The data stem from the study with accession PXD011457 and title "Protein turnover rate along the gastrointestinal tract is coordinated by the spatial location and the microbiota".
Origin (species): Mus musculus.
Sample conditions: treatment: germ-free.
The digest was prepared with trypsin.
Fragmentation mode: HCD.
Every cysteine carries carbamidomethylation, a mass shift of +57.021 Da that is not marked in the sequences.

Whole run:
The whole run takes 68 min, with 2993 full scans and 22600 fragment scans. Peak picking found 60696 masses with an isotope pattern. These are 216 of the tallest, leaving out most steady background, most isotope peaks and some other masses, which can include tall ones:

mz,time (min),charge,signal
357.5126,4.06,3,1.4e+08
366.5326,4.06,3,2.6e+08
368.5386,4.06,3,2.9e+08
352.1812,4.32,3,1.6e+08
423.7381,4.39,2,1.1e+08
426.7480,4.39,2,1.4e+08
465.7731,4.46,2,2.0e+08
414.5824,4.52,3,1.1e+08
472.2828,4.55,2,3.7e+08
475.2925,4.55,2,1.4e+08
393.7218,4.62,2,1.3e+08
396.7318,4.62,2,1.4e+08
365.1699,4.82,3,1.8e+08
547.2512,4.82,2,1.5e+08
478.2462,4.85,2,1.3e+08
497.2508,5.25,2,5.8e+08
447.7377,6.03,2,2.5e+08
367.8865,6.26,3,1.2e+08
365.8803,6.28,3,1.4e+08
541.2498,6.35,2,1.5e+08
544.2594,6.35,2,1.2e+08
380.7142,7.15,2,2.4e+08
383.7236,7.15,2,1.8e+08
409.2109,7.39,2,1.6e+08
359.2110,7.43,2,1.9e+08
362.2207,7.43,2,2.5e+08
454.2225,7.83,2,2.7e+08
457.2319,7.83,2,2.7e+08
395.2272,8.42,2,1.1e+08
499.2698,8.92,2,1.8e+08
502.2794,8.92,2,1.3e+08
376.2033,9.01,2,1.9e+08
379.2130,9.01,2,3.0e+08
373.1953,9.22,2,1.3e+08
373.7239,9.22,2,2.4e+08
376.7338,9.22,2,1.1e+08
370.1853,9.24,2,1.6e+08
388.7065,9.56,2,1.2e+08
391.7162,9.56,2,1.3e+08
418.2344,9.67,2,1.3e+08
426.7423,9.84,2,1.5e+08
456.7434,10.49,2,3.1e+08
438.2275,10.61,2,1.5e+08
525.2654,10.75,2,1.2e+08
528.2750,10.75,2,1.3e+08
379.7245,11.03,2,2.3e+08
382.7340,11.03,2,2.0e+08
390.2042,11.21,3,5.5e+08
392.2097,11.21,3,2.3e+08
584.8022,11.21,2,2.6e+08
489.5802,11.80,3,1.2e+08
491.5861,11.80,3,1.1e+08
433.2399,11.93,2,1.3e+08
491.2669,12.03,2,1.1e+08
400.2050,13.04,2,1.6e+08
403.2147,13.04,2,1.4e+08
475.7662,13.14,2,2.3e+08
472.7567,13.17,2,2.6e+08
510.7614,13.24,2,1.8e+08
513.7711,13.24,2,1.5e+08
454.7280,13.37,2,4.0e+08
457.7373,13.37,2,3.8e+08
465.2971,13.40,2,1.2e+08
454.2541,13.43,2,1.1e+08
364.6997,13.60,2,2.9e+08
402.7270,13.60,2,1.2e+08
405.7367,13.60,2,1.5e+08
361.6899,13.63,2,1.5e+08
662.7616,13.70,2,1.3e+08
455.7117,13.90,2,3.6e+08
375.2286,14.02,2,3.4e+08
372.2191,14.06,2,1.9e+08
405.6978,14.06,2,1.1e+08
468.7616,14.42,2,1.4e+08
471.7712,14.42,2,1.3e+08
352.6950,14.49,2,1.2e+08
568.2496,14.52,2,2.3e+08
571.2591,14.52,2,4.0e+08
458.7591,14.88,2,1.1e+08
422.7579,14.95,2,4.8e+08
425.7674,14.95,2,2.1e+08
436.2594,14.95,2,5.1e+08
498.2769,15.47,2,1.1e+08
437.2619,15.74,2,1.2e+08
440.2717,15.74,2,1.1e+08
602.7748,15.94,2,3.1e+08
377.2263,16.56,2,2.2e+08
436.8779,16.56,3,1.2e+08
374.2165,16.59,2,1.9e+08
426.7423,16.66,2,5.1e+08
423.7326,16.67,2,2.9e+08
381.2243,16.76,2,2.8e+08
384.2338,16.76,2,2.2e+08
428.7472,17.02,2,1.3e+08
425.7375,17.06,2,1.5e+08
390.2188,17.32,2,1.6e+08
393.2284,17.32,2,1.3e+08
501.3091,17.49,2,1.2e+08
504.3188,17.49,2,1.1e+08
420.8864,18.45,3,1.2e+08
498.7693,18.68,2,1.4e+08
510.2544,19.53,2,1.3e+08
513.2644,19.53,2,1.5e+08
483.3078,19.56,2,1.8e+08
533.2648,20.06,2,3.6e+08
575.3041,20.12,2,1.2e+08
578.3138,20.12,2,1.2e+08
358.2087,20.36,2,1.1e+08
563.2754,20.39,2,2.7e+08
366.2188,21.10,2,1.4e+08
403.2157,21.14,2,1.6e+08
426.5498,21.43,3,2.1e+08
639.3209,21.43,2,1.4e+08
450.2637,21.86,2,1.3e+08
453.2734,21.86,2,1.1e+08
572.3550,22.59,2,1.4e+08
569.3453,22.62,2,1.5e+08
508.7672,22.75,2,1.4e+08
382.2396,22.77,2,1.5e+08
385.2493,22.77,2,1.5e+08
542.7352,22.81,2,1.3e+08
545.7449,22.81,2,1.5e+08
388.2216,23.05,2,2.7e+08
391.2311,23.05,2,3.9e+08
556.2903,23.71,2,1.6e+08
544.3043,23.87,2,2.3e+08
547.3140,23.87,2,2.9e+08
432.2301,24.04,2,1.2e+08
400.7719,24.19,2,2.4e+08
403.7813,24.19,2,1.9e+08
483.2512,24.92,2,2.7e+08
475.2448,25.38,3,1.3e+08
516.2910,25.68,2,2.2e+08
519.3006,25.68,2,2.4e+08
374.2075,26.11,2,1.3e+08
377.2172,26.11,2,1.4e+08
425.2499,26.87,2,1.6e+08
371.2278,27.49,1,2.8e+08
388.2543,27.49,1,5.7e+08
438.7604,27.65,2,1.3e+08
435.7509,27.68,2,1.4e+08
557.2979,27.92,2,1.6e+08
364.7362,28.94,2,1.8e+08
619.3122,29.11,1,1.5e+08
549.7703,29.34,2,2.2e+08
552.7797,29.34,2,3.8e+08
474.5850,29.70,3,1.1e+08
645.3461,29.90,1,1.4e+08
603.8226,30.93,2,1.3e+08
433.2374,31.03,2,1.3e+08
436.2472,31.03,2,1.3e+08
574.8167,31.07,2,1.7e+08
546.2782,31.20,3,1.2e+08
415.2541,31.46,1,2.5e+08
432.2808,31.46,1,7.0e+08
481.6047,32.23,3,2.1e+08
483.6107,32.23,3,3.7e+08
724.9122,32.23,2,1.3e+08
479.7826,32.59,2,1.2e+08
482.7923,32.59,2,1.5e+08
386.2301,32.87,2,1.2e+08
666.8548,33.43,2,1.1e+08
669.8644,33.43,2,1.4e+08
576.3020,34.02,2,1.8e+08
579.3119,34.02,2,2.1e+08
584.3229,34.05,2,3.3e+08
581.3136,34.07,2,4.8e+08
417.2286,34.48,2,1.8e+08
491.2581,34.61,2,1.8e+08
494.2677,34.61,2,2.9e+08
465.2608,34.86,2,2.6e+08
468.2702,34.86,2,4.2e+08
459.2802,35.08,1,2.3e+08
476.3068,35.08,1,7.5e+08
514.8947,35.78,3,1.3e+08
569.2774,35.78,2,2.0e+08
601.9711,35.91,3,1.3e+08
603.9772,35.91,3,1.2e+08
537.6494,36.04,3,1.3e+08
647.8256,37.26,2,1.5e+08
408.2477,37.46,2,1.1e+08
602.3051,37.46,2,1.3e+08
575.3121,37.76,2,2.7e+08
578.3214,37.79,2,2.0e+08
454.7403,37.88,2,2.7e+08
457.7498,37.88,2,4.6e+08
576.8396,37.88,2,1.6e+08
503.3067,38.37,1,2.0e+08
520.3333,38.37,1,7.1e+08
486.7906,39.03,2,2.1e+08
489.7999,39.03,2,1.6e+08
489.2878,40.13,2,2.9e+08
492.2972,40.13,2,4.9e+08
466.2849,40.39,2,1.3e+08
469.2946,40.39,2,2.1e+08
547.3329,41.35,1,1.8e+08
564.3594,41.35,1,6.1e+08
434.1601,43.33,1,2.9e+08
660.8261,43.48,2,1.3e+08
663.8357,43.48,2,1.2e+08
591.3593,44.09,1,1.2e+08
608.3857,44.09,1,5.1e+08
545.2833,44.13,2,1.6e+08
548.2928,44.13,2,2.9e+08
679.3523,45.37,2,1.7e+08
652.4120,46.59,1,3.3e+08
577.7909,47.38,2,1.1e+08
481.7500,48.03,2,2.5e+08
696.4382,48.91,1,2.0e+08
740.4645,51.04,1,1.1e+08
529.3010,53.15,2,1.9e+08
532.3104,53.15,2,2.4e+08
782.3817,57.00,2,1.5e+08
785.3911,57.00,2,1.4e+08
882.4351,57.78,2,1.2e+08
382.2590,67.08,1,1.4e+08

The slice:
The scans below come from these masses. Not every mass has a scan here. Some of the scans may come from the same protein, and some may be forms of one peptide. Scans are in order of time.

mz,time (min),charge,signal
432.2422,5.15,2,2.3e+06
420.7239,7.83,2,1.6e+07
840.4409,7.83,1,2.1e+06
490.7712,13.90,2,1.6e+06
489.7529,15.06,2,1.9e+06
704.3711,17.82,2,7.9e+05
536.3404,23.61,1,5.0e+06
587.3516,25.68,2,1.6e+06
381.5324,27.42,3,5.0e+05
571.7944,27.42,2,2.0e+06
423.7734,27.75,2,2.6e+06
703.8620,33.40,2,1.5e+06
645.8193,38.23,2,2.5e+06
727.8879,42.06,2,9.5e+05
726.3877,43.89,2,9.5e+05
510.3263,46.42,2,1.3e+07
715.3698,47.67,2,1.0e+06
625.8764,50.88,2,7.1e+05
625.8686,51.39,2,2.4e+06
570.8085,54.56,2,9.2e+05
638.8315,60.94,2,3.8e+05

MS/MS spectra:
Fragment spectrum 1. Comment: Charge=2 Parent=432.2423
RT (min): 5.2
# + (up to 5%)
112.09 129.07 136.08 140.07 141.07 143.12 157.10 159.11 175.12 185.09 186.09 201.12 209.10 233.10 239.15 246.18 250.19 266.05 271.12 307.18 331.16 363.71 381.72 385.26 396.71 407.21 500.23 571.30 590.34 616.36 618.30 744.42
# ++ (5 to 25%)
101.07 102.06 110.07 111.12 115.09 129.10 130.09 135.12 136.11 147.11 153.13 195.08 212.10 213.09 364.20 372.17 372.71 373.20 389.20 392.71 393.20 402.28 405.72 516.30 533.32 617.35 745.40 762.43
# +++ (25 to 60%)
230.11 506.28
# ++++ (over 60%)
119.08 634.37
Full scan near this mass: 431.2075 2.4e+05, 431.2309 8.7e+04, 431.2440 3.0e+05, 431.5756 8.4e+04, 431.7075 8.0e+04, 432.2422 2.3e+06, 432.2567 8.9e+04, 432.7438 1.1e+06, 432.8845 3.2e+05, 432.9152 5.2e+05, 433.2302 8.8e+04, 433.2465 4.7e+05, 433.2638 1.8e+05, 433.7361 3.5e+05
Peptide call: TQTMRVK
Match confidence: 99%
Source protein: Dolichyl-diphosphooligosaccharide--protein glycosyltransferase subunit 1 (Rpn1, Q91YQ5)
Peak assignments: 634.37: y5, 230.11: b2, 129.10: y1-H2O, 533.32: y4, 373.20: y6-NH3++, 147.11: y1, 130.09: y1-NH3, 745.40: y6-NH3, 617.35: y5-NH3, 389.20: internal TMR, 101.07: Q immonium, 212.10: b2-H2O, 516.30: y4-NH3, 402.28: y3, 372.71: y6-H2O++, 762.43: y6, 213.09: b2-NH3, 385.26: y3-NH3, 112.09: R-NH3 immonium, 618.30: b5, 616.36: y5-H2O, 744.42: y6-H2O, 331.16: b3, 381.72: y6++, 233.10: internal TM, 246.18: y2

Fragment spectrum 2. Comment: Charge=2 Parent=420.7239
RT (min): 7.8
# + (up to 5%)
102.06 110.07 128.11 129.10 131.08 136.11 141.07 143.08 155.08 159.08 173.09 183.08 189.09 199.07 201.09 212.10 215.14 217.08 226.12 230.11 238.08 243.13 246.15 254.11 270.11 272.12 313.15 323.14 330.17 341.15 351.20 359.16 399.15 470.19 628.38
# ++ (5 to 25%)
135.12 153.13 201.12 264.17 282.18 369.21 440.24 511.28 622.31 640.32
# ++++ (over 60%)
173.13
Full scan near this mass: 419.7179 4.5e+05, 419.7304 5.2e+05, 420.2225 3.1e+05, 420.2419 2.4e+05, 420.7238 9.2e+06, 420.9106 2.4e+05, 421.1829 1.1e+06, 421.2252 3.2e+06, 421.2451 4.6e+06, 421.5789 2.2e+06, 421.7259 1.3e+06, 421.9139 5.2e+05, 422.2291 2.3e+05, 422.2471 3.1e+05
Peptide call: SLEAASEK(+6.02)
Match confidence: 99%
Source protein: Tropomyosin alpha-4 chain (Tpm4, Q6IRU2)
Peak assignments: 173.13: a2, 640.32: y6, 201.12: b2, 369.21: y3, 511.28: y5, 153.13: y1, 135.12: y1-H2O, 622.31: y6-H2O, 440.24: y4, 264.17: y2-H2O, 282.18: y2, 136.11: y1-NH3, 201.09: internal EA, 199.07: internal SE-H2O, 215.14: internal LE-CO, 102.06: E immonium, 272.12: internal EAA, 217.08: internal SE, 254.11: internal EAA-H2O, 351.20: y3-H2O, 183.08: internal EA-H2O, 159.08: internal AS, 173.09: internal EA-CO, 243.13: internal LE, 359.16: internal EAAS, 230.11: internal AAS, 141.07: internal AS-H2O, 131.08: internal AS-CO, 212.10: internal AAS-H2O, 143.08: internal AA, 330.17: b3, 189.09: internal SE-CO

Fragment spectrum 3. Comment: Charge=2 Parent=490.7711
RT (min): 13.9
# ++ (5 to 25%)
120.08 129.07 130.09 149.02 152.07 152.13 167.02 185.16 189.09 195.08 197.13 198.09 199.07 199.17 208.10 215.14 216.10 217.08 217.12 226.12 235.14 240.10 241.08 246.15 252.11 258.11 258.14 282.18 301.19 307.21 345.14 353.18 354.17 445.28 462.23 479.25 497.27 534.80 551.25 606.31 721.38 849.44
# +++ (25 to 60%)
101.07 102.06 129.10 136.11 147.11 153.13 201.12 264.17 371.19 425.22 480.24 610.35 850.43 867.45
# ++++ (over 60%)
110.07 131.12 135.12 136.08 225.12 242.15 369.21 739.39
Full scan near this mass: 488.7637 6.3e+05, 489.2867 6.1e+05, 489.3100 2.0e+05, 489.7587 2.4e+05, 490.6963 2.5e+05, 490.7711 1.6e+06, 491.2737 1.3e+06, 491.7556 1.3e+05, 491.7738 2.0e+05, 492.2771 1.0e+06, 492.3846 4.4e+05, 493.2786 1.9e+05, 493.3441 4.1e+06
Peptide call: IQELQSEK(+6.02)
Match confidence: 99%
Source protein: Rho-associated protein kinase 1 (Rock1, P70335)
Peak assignments: 369.21: y3, 739.39: y6, 242.15: b2, 135.12: y1-H2O, 225.12: b2-NH3, 153.13: y1, 425.22: y7-H2O++, 136.11: y1-NH3, 850.43: y7-NH3, 610.35: y5, 101.07: Q immonium, 867.45: y7, 371.19: b3, 480.24: y4-NH3, 102.06: E immonium, 264.17: y2-H2O, 497.27: y4, 353.18: b3-H2O, 479.25: y4-H2O, 282.18: y2, 721.38: y6-H2O, 198.09: internal QS-H2O, 354.17: b3-NH3, 216.10: internal QS, 345.14: internal QSE, 217.08: internal SE, 258.11: internal QE, 240.10: internal QE-H2O, 849.44: y7-H2O, 189.09: internal SE-CO, 199.07: internal SE-H2O

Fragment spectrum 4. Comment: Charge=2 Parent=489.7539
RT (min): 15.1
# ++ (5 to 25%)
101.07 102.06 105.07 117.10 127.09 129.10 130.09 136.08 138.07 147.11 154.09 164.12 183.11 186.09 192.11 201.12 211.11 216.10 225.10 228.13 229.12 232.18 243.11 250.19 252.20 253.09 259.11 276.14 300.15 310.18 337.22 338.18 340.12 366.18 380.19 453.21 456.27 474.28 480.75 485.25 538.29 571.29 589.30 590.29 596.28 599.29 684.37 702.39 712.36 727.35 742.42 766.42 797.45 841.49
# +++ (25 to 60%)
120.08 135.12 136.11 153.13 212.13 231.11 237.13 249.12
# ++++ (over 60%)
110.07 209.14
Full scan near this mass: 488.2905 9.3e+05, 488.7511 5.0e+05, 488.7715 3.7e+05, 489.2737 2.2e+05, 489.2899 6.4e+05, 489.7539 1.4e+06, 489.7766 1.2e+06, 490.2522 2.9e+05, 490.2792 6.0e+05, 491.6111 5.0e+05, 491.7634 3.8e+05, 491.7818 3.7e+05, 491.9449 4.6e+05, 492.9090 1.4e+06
Peptide call: EFIDHSPK(+6.02)
Match confidence: 99%
Source protein: NADH dehydrogenase [ubiquinone] 1 beta subcomplex subunit 5, mitochondrial (Ndufb5, Q9CQH3)
Peak assignments: 110.07: H immonium, 153.13: y1, 249.12: a2, 136.11: y1-NH3, 135.12: y1-H2O, 120.08: F immonium, 250.19: y2, 337.22: y3, 340.12: internal DHS, 589.30: y5, 102.06: a1, 474.28: y4, 702.39: y6, 453.21: internal IDHS, 456.27: y4-H2O, 571.29: y5-H2O, 366.18: internal IDH, 259.11: b2-H2O, 232.18: y2-H2O, 480.75: p-H2O++

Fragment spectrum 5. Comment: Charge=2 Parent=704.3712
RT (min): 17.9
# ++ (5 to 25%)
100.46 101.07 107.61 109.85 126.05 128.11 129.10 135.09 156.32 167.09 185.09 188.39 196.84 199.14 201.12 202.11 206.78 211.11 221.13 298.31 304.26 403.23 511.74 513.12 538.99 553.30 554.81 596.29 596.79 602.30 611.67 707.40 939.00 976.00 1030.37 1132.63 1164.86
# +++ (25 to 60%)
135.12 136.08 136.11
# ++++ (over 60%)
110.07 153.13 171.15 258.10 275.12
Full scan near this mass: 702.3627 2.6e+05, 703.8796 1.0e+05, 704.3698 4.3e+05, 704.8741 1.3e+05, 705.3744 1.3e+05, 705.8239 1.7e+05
Peptide call: none found

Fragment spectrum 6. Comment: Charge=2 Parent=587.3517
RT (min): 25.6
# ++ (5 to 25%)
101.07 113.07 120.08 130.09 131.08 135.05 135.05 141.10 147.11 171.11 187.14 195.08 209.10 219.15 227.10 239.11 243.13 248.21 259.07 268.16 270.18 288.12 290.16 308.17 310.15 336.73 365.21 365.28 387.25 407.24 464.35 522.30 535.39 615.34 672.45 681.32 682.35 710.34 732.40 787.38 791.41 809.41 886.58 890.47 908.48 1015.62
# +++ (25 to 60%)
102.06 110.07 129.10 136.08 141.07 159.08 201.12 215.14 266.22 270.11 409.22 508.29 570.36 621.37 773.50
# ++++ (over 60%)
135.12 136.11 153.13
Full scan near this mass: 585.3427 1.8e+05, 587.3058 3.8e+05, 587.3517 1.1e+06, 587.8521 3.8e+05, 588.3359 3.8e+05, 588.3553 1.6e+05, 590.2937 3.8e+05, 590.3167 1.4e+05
Peptide call: GTEITHAVVIK(+6.02)
Match confidence: 99%
Source protein: Eukaryotic translation initiation factor 3 subunit C (Eif3c, Q8R1B4)
Peak assignments: 153.13: y1, 136.11: y1-NH3, 135.12: y1-H2O, 270.11: b3-H2O, 102.06: E immonium, 141.07: b2-H2O, 773.50: y7, 159.08: b2, 110.07: H immonium, 266.22: y2, 409.22: internal THAV, 215.14: internal IT, 131.08: a2, 288.12: b3, 809.41: b8, 908.48: b9, 310.15: internal THA, 535.39: y5, 407.24: internal HAVV, 672.45: y6, 464.35: y4, 336.73: y6++, 710.34: b7, 239.11: internal TH, 791.41: b8-H2O, 243.13: internal EI, 886.58: y8, 365.28: y3, 308.17: internal HAV, 1015.62: y9, 187.14: internal IT-CO, 171.11: internal AV, 248.21: y2-H2O, 682.35: a7, 387.25: y7++, 209.10: internal HA, 890.47: b9-H2O, 270.18: internal AVV

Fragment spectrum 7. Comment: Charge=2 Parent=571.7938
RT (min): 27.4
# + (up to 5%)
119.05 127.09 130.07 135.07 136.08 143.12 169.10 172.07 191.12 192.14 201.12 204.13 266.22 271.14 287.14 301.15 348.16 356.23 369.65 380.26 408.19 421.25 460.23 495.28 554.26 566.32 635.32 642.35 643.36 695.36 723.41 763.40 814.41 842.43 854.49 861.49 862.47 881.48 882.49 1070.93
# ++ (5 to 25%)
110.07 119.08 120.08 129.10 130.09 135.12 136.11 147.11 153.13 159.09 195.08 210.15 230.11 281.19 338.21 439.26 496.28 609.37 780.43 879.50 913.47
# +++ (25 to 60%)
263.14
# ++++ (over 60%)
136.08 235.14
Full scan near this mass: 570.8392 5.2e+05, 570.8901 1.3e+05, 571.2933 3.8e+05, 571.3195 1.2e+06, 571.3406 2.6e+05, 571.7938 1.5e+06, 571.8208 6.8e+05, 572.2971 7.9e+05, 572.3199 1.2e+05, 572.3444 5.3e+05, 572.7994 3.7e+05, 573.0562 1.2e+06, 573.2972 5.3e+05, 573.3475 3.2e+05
Peptide call: TQAFEADNLK(+6.02)
Match confidence: 90%
Source protein: Rho-associated protein kinase 1 (Rock1, P70335)
Peak assignments: 230.11: b2, 135.12: y1-H2O, 120.08: F immonium, 153.13: y1, 913.47: y8, 136.11: y1-NH3, 301.15: b3, 566.32: y5, 695.36: y6, 842.43: y7, 380.26: y3, 266.22: y2, 495.28: y4

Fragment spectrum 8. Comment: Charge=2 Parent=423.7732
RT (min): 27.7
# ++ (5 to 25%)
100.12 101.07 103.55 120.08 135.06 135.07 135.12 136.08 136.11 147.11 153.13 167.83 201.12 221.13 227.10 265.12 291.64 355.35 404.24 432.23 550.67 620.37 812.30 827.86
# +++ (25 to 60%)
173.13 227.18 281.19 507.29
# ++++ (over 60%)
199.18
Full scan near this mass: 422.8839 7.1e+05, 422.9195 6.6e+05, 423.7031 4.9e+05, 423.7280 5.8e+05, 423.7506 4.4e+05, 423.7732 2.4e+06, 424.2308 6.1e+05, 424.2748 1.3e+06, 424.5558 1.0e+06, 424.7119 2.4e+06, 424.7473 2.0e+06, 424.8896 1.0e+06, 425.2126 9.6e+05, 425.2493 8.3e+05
Peptide call: IILPEGAK(+6.02)
Match confidence: 99%
Source protein: Dolichyl-diphosphooligosaccharide--protein glycosyltransferase subunit 1 (Rpn1, Q91YQ5)
Peak assignments: 199.18: a2, 507.29: y5, 281.19: y3, 227.18: b2, 620.37: y6, 153.13: y1, 136.11: y1-NH3, 135.12: y1-H2O, 227.10: internal PE

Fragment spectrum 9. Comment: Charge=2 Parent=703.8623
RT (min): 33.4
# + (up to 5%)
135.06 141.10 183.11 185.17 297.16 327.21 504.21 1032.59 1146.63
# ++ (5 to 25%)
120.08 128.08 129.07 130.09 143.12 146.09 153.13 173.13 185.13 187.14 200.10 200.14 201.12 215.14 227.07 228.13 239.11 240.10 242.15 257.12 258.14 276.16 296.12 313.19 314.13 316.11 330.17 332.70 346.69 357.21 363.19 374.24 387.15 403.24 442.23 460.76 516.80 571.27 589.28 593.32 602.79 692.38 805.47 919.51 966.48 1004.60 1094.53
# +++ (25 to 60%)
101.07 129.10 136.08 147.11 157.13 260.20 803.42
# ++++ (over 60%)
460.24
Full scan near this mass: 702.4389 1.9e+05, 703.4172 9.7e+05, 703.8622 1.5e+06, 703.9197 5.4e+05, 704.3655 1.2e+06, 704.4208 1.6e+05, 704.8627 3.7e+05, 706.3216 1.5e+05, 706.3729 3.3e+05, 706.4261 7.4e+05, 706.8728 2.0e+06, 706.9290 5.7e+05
Peptide call: unassigned

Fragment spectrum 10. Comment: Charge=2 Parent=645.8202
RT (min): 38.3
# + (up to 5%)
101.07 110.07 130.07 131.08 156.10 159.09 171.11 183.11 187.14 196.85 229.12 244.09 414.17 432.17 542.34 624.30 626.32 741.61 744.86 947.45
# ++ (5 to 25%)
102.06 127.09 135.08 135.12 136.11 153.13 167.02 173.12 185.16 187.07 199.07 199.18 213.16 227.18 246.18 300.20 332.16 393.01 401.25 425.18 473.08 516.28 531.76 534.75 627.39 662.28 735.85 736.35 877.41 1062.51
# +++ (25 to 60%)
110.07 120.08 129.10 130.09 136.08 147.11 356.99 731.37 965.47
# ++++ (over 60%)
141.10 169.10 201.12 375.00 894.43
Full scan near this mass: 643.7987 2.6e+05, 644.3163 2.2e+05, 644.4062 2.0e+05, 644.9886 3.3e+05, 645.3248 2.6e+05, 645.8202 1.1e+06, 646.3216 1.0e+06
Peptide call: DIPAYSQDTFK(+6.02)
Match confidence: 99%
Source protein: Dolichyl-diphosphooligosaccharide--protein glycosyltransferase subunit 1 (Rpn1, Q91YQ5)
Peak assignments: 201.12: a2, 894.43: y7, 965.47: y8, 731.37: y6, 136.08: Y immonium, 120.08: F immonium, 153.13: y1, 136.11: y1-NH3, 401.25: y3, 135.12: y1-H2O, 1062.51: y9, 531.76: y9++, 516.28: y4, 662.28: internal PAYSQD, 300.20: y2, 877.41: y7-NH3, 332.16: internal PAY, 101.07: Q immonium, 947.45: y8-H2O, 229.12: b2, 432.17: internal SQDT, 626.32: y5-H2O

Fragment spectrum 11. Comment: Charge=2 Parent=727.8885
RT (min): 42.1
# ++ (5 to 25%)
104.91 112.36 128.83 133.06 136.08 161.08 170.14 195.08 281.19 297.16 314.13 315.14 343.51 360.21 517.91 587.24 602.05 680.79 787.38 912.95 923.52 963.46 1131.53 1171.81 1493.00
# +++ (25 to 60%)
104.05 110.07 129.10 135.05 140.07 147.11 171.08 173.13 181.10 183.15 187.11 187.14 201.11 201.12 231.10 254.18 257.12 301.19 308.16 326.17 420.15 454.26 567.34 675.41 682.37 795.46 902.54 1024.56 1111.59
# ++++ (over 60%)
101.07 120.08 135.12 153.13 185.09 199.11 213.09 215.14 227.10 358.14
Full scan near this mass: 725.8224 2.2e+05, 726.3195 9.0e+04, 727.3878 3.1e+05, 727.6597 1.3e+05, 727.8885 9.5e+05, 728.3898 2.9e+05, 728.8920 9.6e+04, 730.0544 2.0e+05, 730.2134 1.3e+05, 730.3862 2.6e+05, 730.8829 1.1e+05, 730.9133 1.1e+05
Peptide call: ETLSTQLDLAETK(+6.02)
Match confidence: 99%
Source protein: Rho-associated protein kinase 1 (Rock1, P70335)
Peak assignments: 135.12: y1-H2O, 213.09: b2-H2O, 101.07: Q immonium, 153.13: y1, 454.26: y4, 567.34: y5, 231.10: b2, 1111.59: y10, 326.17: b3-H2O, 795.46: y7, 254.18: y2, 682.37: y6, 1024.56: y9, 923.52: y8

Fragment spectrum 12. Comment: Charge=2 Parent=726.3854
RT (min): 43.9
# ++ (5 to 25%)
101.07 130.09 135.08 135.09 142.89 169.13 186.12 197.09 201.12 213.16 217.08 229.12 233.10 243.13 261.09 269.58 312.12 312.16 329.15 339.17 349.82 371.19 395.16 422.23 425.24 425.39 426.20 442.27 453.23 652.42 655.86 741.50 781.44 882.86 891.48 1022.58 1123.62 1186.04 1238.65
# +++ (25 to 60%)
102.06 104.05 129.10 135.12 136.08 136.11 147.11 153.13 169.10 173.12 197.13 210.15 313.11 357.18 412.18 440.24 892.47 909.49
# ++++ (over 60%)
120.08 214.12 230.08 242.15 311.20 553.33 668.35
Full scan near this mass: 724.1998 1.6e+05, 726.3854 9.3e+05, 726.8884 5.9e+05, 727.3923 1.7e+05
Peptide call: VNDTIQIDLETGK(+6.02)
Match confidence: 99%
Source protein: Small ribosomal subunit protein eS4 (Rps4x, P62702)
Peak assignments: 311.20: y3, 214.12: b2, 242.15: internal IQ, 668.35: y6, 553.33: y5, 230.08: internal ND, 153.13: y1, 892.47: y8-NH3, 909.49: y8, 210.15: y2, 440.24: y4, 357.18: internal QID, 102.06: E immonium, 412.18: b4-H2O, 135.12: y1-H2O, 136.11: y1-NH3, 197.09: b2-NH3, 1022.58: y9, 329.15: b3, 217.08: internal DT, 781.44: y7, 1238.65: y11, 229.12: internal ID, 422.23: y4-H2O, 101.07: Q immonium, 891.48: y8-H2O, 243.13: internal LE, 1123.62: y10, 201.12: internal ID-CO, 312.12: b3-NH3, 186.12: a2

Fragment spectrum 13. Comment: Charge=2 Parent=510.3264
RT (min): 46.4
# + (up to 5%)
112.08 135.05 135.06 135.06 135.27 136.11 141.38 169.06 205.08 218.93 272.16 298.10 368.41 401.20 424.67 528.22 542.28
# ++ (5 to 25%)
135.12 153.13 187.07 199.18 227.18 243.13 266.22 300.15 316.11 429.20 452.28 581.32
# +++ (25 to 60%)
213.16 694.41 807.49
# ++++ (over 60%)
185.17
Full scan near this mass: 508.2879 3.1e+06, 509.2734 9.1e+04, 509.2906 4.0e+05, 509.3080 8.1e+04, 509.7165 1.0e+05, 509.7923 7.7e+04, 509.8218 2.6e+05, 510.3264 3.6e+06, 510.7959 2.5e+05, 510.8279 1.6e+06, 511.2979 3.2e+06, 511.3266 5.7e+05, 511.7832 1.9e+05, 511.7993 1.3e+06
Peptide call: LVILEGELK(+6.02)
Match confidence: 99%
Source protein: Tropomyosin alpha-4 chain (Tpm4, Q6IRU2)
Peak assignments: 185.17: a2, 213.16: b2, 807.49: y7, 694.41: y6, 266.22: y2, 153.13: y1, 452.28: y4, 581.32: y5, 429.20: internal LEGE, 243.13: internal LE, 187.07: internal EG, 316.11: internal EGE, 199.18: internal IL-CO, 135.12: y1-H2O, 227.18: internal IL, 300.15: internal LEG, 298.10: internal EGE-H2O, 136.11: y1-NH3, 169.06: internal EG-H2O

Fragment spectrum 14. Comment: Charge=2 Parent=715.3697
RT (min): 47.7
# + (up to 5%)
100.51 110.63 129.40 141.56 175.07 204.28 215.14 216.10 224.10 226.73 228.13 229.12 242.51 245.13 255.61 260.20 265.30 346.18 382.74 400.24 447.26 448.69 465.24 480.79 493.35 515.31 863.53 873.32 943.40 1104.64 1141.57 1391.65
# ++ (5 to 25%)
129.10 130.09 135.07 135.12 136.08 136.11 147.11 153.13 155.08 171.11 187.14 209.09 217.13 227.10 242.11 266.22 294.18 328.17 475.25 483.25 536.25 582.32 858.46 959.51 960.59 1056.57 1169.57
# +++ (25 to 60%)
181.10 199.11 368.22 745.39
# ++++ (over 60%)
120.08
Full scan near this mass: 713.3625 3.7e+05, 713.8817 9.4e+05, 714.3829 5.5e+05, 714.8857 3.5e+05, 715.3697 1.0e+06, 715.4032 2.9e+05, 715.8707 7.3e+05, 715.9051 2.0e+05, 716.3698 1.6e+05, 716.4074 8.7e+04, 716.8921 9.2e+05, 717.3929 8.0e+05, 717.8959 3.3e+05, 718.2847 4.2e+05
Peptide call: EPFPTIYVDSQK(+6.02)
Match confidence: 99%
Source protein: Asparagine--tRNA ligase, cytoplasmic (Nars1, Q8BP47)
Peak assignments: 120.08: F immonium, 199.11: a2, 745.39: y6, 368.22: y3, 135.12: y1-H2O, 1056.57: y9, 858.46: y7, 136.08: Y immonium, 153.13: y1, 209.09: b2-H2O, 483.25: y4, 959.51: y8, 227.10: b2, 582.32: y5, 217.13: internal PF-CO, 136.11: y1-NH3, 475.25: internal PTIY, 187.14: internal TI-CO, 346.18: a3, 215.14: internal TI, 245.13: internal PF, 465.24: y4-H2O, 216.10: internal SQ

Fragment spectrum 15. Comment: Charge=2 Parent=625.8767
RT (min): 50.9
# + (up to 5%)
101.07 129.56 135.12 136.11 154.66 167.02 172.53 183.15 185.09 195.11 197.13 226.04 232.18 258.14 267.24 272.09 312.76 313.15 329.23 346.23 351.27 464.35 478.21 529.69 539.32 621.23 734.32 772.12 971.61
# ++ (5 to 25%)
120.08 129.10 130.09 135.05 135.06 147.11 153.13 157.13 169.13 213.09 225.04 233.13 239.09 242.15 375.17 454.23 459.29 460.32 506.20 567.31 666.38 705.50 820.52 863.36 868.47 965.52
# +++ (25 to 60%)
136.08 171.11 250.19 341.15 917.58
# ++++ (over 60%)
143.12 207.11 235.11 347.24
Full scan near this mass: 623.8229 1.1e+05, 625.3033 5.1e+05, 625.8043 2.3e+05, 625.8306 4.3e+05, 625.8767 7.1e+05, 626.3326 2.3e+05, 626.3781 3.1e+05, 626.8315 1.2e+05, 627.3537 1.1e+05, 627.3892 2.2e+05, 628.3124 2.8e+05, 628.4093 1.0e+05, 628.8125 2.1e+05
Peptide call: YAVPDQILVVK(+6.02)
Match confidence: 99%
Source protein: Acetyl-coenzyme A synthetase 2-like, mitochondrial (Acss1, Q99NB1)
Peak assignments: 235.11: b2, 207.11: a2, 136.08: Y immonium, 341.15: internal PDQ, 917.58: y8, 153.13: y1, 454.23: internal PDQI, 567.31: internal PDQIL, 459.29: y8++, 666.38: internal PDQILV, 705.50: y6, 820.52: y7, 464.35: y4, 135.12: y1-H2O, 136.11: y1-NH3, 101.07: Q immonium, 351.27: y3

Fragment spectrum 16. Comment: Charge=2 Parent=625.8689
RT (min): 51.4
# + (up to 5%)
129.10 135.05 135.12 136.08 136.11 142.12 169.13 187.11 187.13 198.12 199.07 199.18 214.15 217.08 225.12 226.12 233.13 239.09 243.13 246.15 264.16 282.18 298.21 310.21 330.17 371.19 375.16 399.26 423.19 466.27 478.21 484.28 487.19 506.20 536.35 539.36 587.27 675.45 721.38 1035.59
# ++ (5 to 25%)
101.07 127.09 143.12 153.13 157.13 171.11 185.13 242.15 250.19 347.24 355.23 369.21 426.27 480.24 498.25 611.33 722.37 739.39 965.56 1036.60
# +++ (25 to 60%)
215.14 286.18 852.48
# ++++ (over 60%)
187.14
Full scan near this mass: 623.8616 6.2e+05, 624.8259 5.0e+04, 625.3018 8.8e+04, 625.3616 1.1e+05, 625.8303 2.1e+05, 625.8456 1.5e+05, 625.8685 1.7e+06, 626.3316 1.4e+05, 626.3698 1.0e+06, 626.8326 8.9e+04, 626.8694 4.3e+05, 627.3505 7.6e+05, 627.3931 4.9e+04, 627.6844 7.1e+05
Peptide call: TLAILQIESEK(+6.02)
Match confidence: 99%
Source protein: NADH dehydrogenase [ubiquinone] 1 beta subcomplex subunit 5, mitochondrial (Ndufb5, Q9CQH3)
Peak assignments: 187.14: a2, 215.14: b2, 286.18: b3, 852.48: y7, 1036.60: y9, 242.15: internal LQ, 611.33: y5, 369.21: y3, 157.13: internal LA-CO, 101.07: Q immonium, 498.25: y4, 153.13: y1, 355.23: internal ILQ, 739.39: y6, 480.24: y4-H2O, 426.27: internal AILQ, 185.13: internal LA, 965.56: y8, 722.37: y6-NH3, 298.21: internal LAI, 721.38: y6-H2O, 135.12: y1-H2O, 399.26: b4, 243.13: internal IE, 371.19: internal QIE, 484.28: internal LQIE, 217.08: internal ES, 214.15: internal LQ-CO, 199.07: internal ES-H2O, 136.11: y1-NH3, 225.12: internal IE-H2O, 264.16: y2-H2O, 330.17: internal IES, 282.18: y2

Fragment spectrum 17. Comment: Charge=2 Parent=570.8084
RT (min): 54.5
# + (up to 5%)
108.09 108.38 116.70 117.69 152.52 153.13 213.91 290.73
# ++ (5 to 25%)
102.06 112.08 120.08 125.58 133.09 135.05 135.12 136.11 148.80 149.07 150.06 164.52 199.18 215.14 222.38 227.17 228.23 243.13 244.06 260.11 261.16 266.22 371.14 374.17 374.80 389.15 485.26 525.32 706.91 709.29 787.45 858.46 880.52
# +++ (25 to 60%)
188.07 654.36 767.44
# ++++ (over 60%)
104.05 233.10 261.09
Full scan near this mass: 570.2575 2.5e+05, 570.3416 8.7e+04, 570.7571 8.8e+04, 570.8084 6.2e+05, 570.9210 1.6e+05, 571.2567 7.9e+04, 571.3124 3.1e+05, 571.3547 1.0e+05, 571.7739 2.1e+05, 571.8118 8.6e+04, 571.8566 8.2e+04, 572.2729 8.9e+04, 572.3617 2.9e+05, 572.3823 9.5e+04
Peptide call: MEILEMQLK(+6.02)
Match confidence: 99%
Source protein: Tropomyosin alpha-4 chain (Tpm4, Q6IRU2)
Peak assignments: 261.09: b2, 104.05: M immonium, 233.10: a2, 654.36: y5, 767.44: y6, 199.18: internal IL-CO, 260.11: internal MQ, 102.06: E immonium, 525.32: y4, 389.15: internal EMQ, 374.17: b3, 243.13: internal EI, 135.12: y1-H2O, 215.14: internal EI-CO, 880.52: y7, 371.14: internal EMQ-H2O, 136.11: y1-NH3, 227.17: internal IL, 485.26: internal EILE, 266.22: y2, 153.13: y1

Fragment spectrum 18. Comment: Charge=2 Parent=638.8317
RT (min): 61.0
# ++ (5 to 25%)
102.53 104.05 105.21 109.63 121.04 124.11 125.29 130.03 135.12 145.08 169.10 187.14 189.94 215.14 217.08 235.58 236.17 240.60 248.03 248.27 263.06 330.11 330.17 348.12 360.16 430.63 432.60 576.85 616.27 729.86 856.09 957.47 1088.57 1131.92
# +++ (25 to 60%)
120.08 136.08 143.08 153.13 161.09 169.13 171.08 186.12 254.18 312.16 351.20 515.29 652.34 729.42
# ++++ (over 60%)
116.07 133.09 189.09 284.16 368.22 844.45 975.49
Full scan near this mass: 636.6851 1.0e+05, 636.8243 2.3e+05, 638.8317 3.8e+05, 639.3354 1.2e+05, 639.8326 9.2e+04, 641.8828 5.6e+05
Peptide call: STLMDTLFNTK(+6.02)
Match confidence: 99%
Source protein: Septin-11 (Septin11, Q8C1B7) (or a close relative)
Peak assignments: 284.16: b3-H2O, 844.45: y7, 189.09: b2, 368.22: y3, 975.49: y8, 729.42: y6, 171.08: b2-H2O, 161.09: a2, 515.29: y4, 120.08: F immonium, 312.16: internal DTL-H2O, 254.18: y2, 153.13: y1, 351.20: y3-NH3, 1088.57: y9, 187.14: internal TL-CO, 135.12: y1-H2O, 330.17: internal DTL, 104.05: M immonium, 215.14: internal TL, 348.12: internal MDT, 236.17: y2-H2O, 330.11: internal MDT-H2O, 957.47: y8-H2O, 360.16: internal LMD, 217.08: internal DT

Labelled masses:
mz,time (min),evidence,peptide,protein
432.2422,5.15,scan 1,TQTMRVK,Rpn1
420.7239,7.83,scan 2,SLEAASEK(+6.02),Tpm4
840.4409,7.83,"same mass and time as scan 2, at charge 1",SLEAASEK(+6.02),Tpm4
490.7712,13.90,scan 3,IQELQSEK(+6.02),Rock1
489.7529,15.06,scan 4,EFIDHSPK(+6.02),Ndufb5
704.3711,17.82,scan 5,unassigned,-
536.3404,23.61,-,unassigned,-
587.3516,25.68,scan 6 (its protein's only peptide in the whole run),GTEITHAVVIK(+6.02),Eif3c (rests on one peptide)
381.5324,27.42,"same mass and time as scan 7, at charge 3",TQAFEADNLK(+6.02),Rock1
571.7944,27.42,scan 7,TQAFEADNLK(+6.02),Rock1
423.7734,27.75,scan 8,IILPEGAK(+6.02),Rpn1
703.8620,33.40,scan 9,unassigned,-
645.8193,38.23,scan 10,DIPAYSQDTFK(+6.02),Rpn1
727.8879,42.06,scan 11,ETLSTQLDLAETK(+6.02),Rock1
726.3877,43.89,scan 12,VNDTIQIDLETGK(+6.02),Rps4x
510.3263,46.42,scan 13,LVILEGELK(+6.02),Tpm4
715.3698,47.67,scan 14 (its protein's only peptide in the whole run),EPFPTIYVDSQK(+6.02),Nars1 (rests on one peptide)
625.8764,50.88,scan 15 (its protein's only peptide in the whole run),YAVPDQILVVK(+6.02),Acss1 (rests on one peptide)
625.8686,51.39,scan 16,TLAILQIESEK(+6.02),Ndufb5
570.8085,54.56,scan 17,MEILEMQLK(+6.02),Tpm4
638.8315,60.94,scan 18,STLMDTLFNTK(+6.02),Septin11 (or a close relative)

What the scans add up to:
- Scans 1, 8 and 10: 3 peptides of Dolichyl-diphosphooligosaccharide--protein glycosyltransferase subunit 1 (Rpn1, Q91YQ5). These scans cover residues 171-177, 206-216 and 373-380 of its 608 residues.
- Scans 2, 13 and 17: 3 peptides of Tropomyosin alpha-4 chain (Tpm4, Q6IRU2). These scans cover residues 105-113, 133-141 and 170-177 of its 248 residues.
- Scans 3, 7 and 11: 3 peptides of Rho-associated protein kinase 1 (Rock1, P70335). These scans cover residues 792-801 and 878-898 of its 1354 residues.
- Scans 4 and 16: 2 peptides of NADH dehydrogenase [ubiquinone] 1 beta subcomplex subunit 5, mitochondrial (Ndufb5, Q9CQH3). These scans cover residues 136-146 and 177-184 of its 189 residues.